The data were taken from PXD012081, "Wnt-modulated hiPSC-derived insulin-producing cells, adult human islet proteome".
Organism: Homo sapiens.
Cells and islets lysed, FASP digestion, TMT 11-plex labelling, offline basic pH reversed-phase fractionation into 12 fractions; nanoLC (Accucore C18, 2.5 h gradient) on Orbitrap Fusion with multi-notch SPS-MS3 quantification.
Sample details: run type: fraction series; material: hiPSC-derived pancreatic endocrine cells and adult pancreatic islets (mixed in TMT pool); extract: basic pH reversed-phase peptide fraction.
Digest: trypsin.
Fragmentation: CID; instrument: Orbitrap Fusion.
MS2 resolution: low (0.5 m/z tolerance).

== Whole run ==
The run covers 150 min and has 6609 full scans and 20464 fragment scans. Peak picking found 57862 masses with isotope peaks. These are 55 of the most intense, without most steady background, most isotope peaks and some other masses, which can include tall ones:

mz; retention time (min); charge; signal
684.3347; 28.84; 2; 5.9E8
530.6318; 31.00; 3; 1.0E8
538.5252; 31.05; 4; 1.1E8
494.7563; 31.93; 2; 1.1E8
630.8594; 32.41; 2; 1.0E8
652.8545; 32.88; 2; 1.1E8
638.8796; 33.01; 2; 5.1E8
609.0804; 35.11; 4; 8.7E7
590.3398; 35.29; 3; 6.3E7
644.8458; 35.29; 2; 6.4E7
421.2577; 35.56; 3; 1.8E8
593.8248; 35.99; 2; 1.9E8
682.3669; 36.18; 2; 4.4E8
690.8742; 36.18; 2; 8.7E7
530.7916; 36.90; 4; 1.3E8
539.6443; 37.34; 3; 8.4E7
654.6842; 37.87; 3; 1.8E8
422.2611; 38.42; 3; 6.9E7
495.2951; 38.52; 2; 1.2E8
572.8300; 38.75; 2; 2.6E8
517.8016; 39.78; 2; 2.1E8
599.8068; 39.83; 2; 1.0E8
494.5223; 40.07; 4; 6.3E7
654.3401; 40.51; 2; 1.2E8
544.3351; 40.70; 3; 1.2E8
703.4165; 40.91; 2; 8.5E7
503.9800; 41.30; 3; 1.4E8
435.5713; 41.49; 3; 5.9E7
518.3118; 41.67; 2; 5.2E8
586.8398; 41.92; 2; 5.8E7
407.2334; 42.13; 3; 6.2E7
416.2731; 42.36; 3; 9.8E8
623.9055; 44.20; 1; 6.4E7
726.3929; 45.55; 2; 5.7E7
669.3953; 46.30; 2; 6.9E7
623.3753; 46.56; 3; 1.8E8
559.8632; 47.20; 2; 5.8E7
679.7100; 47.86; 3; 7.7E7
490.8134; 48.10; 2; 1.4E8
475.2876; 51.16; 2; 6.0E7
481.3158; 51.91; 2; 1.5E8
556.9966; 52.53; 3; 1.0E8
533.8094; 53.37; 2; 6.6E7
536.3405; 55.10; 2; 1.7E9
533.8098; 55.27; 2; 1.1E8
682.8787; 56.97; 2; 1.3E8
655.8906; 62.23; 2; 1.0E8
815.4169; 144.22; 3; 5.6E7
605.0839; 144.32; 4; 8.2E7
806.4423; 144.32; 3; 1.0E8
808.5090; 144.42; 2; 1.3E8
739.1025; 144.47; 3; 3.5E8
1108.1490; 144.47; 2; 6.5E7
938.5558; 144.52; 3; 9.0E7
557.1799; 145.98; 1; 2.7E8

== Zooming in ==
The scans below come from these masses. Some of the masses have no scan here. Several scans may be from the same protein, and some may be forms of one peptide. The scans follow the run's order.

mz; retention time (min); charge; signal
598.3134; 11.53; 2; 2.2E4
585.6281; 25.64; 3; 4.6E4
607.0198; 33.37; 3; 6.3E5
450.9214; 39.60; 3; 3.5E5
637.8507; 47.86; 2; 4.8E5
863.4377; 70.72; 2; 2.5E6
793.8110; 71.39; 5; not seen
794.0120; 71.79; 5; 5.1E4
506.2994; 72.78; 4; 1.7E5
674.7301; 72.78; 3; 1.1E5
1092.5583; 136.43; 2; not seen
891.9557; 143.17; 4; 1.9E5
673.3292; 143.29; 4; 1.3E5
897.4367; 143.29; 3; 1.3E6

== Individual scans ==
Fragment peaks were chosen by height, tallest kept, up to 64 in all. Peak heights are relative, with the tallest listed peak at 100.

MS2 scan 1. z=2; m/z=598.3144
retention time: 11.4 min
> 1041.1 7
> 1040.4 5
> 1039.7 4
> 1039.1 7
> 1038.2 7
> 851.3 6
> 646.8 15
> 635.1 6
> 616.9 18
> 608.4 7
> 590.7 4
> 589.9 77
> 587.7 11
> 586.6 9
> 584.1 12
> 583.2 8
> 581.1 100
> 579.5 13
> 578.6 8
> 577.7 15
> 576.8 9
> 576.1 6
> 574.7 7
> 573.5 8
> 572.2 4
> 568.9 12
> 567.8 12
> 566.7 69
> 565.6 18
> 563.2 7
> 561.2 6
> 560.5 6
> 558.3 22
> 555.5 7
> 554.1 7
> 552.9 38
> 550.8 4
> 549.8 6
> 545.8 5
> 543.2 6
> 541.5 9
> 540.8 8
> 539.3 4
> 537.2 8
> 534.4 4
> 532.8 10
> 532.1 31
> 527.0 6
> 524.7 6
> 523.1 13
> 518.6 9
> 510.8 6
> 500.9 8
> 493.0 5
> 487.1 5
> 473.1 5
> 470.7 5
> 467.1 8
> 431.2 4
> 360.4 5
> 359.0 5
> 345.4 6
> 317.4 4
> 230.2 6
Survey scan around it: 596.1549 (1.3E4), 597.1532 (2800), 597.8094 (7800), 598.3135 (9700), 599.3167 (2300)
Annotation: -
Interpretation: no reliable match

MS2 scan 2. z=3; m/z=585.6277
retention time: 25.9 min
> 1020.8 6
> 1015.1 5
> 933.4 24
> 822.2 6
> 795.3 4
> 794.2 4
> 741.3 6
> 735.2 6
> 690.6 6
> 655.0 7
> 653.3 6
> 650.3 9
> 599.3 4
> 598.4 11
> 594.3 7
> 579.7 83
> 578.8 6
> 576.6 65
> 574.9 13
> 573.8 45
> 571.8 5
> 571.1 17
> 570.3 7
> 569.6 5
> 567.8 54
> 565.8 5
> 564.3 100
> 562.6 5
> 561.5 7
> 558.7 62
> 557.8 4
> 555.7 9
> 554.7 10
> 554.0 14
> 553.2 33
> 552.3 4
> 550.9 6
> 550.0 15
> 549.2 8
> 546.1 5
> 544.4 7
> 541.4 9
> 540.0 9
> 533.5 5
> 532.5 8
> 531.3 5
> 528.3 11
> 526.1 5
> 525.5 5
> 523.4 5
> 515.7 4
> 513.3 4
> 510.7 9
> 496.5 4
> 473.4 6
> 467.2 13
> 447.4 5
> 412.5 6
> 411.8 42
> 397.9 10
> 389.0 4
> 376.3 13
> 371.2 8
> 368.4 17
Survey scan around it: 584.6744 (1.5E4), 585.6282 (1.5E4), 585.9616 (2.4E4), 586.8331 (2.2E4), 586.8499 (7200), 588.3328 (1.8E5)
Annotation: 650.3 y(6), 933.4 y(9) +PAD, 467.2 y(9)^2, 510.7 y(10)^2 +S, 598.4 b(4), 368.4 b(5)^2 +H, 411.8 b(6)^2 +S, 553.2 b(9)^2 +PAD, 599.3 b(4) isotope
Interpretation: [+229.1629]-VTPAHSPADAEM[+15.9949]GAR
Est. probability: 0.90
From: Valine--tRNA ligase, mitochondrial (VARS2, Q5ST30)

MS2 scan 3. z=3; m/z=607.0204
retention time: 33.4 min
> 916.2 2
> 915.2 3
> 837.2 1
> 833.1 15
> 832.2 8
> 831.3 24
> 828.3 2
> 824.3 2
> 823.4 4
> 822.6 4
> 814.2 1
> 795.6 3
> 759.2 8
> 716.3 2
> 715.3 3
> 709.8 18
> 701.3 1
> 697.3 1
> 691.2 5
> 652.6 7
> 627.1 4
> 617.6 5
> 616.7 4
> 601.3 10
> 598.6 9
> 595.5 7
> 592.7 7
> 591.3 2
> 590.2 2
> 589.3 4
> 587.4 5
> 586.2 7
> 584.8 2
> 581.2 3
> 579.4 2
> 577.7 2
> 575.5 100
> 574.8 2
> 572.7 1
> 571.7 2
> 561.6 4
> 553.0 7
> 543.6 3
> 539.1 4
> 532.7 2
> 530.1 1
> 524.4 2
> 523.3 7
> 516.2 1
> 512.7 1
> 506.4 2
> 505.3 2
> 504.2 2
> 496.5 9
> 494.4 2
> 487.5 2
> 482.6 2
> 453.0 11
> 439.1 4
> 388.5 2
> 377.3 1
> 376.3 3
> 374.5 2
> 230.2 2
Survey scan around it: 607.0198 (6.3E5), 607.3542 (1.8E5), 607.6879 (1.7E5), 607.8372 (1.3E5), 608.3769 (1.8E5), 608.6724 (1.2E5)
Annotation: 715.3 y(6), 453.0 b(4)^2, 496.5 b(5)^2 +S, 553.0 b(6)^2 +L, 652.6 b(8)^2 +QA, 709.8 b(9)^2 +N, 759.2 b(10)^2 +V, 601.3 parent-H2O^3, 716.3 y(6) isotope
Interpretation: [+229.1629]-K[+229.1629]STESLQANVQR
Est. probability: 0.99
From: Large ribosomal subunit protein eL13 (RPL13, P26373)

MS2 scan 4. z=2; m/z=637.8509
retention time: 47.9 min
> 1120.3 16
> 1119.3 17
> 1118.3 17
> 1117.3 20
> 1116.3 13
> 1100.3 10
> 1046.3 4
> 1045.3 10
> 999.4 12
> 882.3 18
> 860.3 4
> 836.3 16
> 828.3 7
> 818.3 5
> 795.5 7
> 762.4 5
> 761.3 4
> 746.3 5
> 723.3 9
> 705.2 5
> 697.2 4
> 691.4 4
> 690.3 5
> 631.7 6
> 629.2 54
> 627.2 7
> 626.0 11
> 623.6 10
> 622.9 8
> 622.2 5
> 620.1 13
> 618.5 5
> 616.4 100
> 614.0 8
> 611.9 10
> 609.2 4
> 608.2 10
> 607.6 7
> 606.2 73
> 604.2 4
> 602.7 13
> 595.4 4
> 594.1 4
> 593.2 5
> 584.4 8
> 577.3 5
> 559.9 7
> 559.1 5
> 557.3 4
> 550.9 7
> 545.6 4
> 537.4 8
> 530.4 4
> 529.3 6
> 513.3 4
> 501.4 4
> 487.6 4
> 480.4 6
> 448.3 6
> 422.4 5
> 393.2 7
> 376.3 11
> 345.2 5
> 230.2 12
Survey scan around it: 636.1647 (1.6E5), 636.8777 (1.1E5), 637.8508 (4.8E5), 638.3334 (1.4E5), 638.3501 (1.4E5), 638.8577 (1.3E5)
Annotation: 882.3 y(8), 393.2 b(1) +[+229.1629]-Y, 537.4 b(3) +SG, 723.3 b(5) +VS, 836.3 b(6) +L, 999.4 b(7) +Y, 1100.3 b(8) +T, 622.2 y(5)-NH3, 705.2 b(5)-H2O, 818.3 b(6)-H2O, 608.2 a(4), 629.2 parent-H2O^2
Interpretation: [+229.1629]-YSGVSLYTR
Est. probability: 0.99
From: Sterol regulatory element-binding protein cleavage-activating protein (SCAP, Q12770)

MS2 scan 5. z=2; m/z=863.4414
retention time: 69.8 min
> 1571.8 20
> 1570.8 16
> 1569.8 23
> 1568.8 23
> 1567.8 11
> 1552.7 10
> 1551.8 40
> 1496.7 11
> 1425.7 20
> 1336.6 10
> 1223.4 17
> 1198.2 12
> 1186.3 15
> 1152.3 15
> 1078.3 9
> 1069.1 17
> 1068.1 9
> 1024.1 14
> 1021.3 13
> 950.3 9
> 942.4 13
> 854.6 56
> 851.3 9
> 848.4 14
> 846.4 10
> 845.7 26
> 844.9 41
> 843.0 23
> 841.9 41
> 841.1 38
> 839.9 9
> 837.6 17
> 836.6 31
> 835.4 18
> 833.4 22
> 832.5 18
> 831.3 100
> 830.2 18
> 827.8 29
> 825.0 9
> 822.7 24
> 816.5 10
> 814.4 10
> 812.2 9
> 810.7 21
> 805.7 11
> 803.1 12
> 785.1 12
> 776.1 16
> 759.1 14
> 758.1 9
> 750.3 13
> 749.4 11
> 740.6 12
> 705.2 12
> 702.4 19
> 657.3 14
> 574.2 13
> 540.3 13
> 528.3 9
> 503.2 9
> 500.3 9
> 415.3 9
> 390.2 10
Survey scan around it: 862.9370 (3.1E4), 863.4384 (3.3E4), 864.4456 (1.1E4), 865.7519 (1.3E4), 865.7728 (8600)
Annotation: 705.2 y(7), 776.1 y(8) +A, 1152.3 y(11) +QTF, 1223.4 y(12) +A, 1336.6 y(13) +L, 390.2 b(1) +[+229.1629]-C[+57.0215], 503.2 b(2) +L, 574.2 b(3) +A, 702.4 b(4) +Q, 950.3 b(6) +TF, 1021.3 b(7) +A, 1551.8 b(13), 854.6 parent-H2O^2, 1552.7 b(13) isotope
Interpretation: [+229.1629]-C[+57.0215]LAQTFATGEVSGR
Est. probability: 0.99
From: Phenylethanolamine N-methyltransferase (PNMT, P11086)

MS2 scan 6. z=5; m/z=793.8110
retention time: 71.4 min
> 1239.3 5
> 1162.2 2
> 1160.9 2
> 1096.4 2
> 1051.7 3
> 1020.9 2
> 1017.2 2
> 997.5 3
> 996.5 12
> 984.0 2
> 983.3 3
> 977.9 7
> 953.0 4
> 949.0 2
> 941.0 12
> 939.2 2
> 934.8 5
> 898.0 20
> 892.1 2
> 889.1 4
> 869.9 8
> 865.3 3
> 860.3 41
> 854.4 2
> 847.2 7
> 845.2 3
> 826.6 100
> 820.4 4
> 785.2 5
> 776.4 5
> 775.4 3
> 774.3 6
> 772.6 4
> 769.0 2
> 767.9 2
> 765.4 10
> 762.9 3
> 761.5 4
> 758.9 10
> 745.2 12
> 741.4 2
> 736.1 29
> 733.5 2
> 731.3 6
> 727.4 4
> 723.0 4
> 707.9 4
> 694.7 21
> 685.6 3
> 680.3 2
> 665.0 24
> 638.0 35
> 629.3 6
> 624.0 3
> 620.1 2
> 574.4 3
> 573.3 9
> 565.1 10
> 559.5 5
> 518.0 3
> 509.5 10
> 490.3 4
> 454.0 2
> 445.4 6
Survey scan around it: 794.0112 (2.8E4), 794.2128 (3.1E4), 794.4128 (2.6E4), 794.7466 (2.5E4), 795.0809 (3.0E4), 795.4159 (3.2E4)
Annotation: 996.5 y(11)^2, 765.4 y(14)^3 +TAE, 1239.3 y(16)^2 +PS, 826.6 y(16)^3, 860.3 y(17)^3 +T, 898.0 y(18)^3 +L, 941.0 y(19)^3 +E, 490.3 b(2) +[+229.1629]-ME, 774.3 b(4) +FH, 509.5 b(6)^2 +DQ, 573.3 b(7)^2 +Q, 638.0 b(8)^2 +E, 694.7 b(9)^2 +L, 745.2 b(10)^2 +T, 775.4 b(4) isotope
Interpretation: [+229.1629]-MEFHDQQELTPSTAEPSDQK[+229.1629]EK[+229.1629]ESEK[+229.1629]
Est. probability: 0.99
From: Microtubule-associated protein 2 (MAP2, P11137)

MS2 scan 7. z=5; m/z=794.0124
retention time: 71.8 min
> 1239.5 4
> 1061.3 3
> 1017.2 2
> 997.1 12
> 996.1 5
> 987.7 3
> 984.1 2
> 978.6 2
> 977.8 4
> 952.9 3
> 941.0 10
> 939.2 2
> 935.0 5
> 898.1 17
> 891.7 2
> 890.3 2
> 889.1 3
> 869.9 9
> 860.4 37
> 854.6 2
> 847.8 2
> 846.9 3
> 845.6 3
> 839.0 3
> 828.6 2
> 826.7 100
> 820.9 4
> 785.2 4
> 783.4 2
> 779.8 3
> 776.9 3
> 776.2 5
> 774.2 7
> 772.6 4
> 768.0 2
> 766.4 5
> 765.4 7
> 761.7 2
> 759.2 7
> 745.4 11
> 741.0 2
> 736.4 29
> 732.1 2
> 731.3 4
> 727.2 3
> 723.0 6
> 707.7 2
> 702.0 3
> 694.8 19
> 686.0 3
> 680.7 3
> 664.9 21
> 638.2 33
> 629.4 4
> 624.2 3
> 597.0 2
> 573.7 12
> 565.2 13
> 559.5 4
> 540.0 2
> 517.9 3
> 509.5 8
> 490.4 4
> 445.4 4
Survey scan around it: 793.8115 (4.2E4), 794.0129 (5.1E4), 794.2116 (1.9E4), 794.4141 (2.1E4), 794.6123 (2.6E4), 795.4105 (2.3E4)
Annotation: 997.1 y(11)^2, 826.7 y(16)^3, 860.4 y(17)^3 +T, 898.1 y(18)^3 +L, 941.0 y(19)^3 +E, 490.4 b(2) +[+229.1629]-ME, 509.5 b(6)^2, 573.7 b(7)^2 +Q, 638.2 b(8)^2 +E, 694.8 b(9)^2 +L
Interpretation: [+229.1629]-MEFHDQQELTPSTAEPSDQK[+229.1629]EK[+229.1629]ESEK[+229.1629] isolated at M+1
Est. probability: 0.60
Competing matches: [+229.1629]-MEFHDQQ[+0.9840]ELTPSTAEPSDQK[+229.1629]EK[+229.1629]ESEK[+229.1629], probability 0.20; [+229.1629]-MEFHDQ[+0.9840]QELTPSTAEPSDQK[+229.1629]EK[+229.1629]ESEK[+229.1629], probability 0.15
The extra dalton could be deamidation or an isotope peak.
From: Microtubule-associated protein 2 (MAP2, P11137)

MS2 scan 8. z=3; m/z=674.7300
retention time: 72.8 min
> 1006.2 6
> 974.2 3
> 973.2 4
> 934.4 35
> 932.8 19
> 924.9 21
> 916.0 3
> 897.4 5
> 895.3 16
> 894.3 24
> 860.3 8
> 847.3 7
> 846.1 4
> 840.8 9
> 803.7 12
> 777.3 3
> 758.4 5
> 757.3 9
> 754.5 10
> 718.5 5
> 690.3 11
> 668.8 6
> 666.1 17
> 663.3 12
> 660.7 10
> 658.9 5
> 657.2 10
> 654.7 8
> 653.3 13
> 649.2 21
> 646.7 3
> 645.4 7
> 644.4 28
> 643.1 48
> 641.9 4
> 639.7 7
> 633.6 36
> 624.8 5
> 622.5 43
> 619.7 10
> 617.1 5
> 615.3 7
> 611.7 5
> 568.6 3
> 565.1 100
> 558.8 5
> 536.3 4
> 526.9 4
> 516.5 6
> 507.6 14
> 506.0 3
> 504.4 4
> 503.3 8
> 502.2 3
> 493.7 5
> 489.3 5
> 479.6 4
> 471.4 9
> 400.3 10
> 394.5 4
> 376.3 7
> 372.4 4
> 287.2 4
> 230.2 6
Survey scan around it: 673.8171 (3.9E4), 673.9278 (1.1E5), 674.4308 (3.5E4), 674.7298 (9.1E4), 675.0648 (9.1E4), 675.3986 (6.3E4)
Annotation: 644.4 y(6), 757.3 y(7) +I, 894.3 y(8) +H, 840.8 y(13)^2, 507.6 b(5)^2, 565.1 b(6)^2 +D, 633.6 b(7)^2 +H, 690.3 b(8)^2 +I, 718.5 b(9)^2 +G, 803.7 b(11)^2 +AV, 924.9 b(13)^2 +LE, 645.4 y(6) isotope, 758.4 y(7) isotope, 895.3 y(8) isotope
Interpretation: [+229.1629]-IK[+229.1629]SPEDHIGAVLER
Est. probability: 0.99
From: Nucleolar GTP-binding protein 2 (GNL2, Q13823)

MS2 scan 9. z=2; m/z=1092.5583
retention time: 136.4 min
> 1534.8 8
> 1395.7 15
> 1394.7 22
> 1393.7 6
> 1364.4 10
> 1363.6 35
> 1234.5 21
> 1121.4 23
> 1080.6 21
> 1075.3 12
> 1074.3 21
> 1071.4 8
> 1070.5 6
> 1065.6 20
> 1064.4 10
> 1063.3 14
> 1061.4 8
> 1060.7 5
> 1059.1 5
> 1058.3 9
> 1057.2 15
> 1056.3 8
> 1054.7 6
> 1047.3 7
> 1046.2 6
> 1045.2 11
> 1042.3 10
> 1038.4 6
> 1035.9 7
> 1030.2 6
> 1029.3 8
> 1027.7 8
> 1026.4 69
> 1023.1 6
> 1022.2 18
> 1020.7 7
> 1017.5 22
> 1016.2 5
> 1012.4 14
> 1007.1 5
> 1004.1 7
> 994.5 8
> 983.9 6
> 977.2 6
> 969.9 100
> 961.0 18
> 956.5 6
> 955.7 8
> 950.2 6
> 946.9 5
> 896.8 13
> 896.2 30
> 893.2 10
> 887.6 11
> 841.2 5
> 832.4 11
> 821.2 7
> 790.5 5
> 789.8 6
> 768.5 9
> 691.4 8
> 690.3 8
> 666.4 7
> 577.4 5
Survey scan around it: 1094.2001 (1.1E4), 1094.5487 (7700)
Annotation: 821.2 y(7), 950.2 y(8) +E, 1063.3 y(9) +L, 893.2 b(6), 1022.2 b(7) +E, 1121.4 b(8) +V, 1234.5 b(9) +L, 1363.6 b(10) +E, 832.4 b(13)^2 +GNE, 969.9 b(15)^2 +QF, 1026.4 b(16)^2 +I, 1045.2 y(9)-H2O, 994.5 a(7), 1023.1 b(7) isotope, 1064.4 y(9) isotope
Interpretation: [+229.1629]-LGEHNIEVLEGNEQFIN
Est. probability: 0.99
From: Trypsin-2 (PRSS2, P07478) (or a close relative)

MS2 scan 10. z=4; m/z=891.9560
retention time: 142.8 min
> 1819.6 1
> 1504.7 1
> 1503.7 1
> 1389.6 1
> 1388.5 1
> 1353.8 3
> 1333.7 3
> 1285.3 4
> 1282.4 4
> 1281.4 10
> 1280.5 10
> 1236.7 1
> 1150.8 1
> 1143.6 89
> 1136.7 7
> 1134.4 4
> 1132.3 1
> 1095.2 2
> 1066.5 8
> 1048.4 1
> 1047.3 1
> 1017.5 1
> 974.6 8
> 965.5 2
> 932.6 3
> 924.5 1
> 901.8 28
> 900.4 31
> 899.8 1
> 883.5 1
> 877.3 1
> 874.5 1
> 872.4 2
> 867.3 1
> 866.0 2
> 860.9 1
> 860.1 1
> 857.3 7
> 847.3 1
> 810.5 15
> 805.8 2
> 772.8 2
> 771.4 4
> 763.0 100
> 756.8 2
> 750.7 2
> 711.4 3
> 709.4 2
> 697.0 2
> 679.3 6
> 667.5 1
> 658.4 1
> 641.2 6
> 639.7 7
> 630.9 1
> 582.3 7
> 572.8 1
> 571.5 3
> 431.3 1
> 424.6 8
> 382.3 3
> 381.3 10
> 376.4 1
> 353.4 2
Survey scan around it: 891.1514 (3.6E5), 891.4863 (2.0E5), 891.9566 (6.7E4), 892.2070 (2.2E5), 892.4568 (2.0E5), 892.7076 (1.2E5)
Annotation: 866.0 y(13)^2, 571.5 b(3) +[+229.1629]-LLD, 771.4 b(5) +SL, 900.4 b(6) +E, 1280.5 b(10), 974.6 b(17)^2, 1281.4 b(10) isotope
Interpretation: [+229.1629]-LLDSLEPPGEPGPSTN[+0.9840]IPENDTVDGREEK[+229.1629]
Est. probability: 0.60
Competing matches: [+229.1629]-LLDSLEPPGEPGPSTNIPEN[+0.9840]DTVDGREEK[+229.1629], probability 0.20
Too few site-determining ions to place the modification firmly.
From: Protein TFG (TFG, Q92734), if the peptide is right

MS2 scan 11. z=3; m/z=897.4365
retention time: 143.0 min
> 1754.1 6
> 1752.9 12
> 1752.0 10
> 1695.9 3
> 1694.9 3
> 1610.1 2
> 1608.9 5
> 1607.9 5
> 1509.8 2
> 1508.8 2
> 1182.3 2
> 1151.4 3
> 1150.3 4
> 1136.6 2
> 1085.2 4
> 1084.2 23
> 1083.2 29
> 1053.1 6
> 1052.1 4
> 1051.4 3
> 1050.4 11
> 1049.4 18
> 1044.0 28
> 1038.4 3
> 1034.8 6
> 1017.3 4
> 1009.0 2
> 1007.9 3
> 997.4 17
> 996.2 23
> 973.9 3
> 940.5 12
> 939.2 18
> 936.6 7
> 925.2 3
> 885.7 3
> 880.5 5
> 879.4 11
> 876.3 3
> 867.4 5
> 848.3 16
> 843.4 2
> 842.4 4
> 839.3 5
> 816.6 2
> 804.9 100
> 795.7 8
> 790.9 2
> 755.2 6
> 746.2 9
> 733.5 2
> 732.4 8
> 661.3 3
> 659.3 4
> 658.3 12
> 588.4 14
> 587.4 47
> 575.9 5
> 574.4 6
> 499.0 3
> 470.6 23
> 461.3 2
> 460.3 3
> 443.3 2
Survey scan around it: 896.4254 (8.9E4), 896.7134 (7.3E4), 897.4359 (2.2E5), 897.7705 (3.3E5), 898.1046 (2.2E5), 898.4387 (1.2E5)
Annotation: 587.4 y(5), 658.3 y(6) +A, 842.4 y(8) +PS, 939.2 y(9) +P, 470.6 y(9)^2, 996.2 y(10) +G, 1083.2 y(11) +S, 443.3 b(2) +[+229.1629]-NV, 574.4 b(3) +M, 661.3 b(4) +S, 732.4 b(5) +A, 879.4 b(6) +F, 936.6 b(7) +G, 1049.4 b(8) +L, 1508.8 b(12), 1607.9 b(13) +V, 804.9 b(13)^2, 1694.9 b(14) +S, 848.3 b(14)^2, 1752.0 b(15) +G, 925.2 b(16)^2 +P, 1136.6 b(21)^2, 867.4 b(15)-H2O^2, 1044.0 b(19)-H2O^2 or b(19)-NH3^2, 588.4 y(5) isotope, 659.3 y(6) isotope, 733.5 b(5) isotope, 843.4 y(8) isotope, 880.5 b(6) isotope, 1050.4 b(8) isotope, 1084.2 y(11) isotope, 1509.8 b(12) isotope, 1608.9 b(13) isotope, 1695.9 b(14) isotope, 1752.9 b(15) isotope
Interpretation: [+229.1629]-NVMSAFGLTDDQVSGPPSAPAEDR
Est. probability: 0.99
From: Protein TFG (TFG, Q92734)

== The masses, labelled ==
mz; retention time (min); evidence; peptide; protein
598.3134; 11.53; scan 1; unlabelled; -
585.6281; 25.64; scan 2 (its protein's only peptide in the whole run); [+229.1629]-VTPAHSPADAEM[+15.9949]GAR; VARS2 (rests on one peptide)
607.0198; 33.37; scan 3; [+229.1629]-K[+229.1629]STESLQANVQR; RPL13
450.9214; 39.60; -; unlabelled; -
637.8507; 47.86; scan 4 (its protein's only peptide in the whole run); [+229.1629]-YSGVSLYTR; SCAP (rests on one peptide)
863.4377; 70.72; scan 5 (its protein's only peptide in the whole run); [+229.1629]-C[+57.0215]LAQTFATGEVSGR; PNMT (rests on one peptide)
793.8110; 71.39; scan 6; [+229.1629]-MEFHDQQELTPSTAEPSDQK[+229.1629]EK[+229.1629]ESEK[+229.1629]; MAP2
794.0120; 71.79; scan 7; [+229.1629]-MEFHDQQELTPSTAEPSDQK[+229.1629]EK[+229.1629]ESEK[+229.1629] isolated at M+1 (uncertain); MAP2
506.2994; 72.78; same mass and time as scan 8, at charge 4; [+229.1629]-IK[+229.1629]SPEDHIGAVLER; GNL2
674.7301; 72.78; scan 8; [+229.1629]-IK[+229.1629]SPEDHIGAVLER; GNL2
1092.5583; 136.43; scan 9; [+229.1629]-LGEHNIEVLEGNEQFIN; PRSS2 (or a close relative)
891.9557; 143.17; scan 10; [+229.1629]-LLDSLEPPGEPGPSTN[+0.9840]IPENDTVDGREEK[+229.1629] (uncertain); TFG, if the peptide is right
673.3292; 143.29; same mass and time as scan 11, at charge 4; [+229.1629]-NVMSAFGLTDDQVSGPPSAPAEDR; TFG
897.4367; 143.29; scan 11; [+229.1629]-NVMSAFGLTDDQVSGPPSAPAEDR; TFG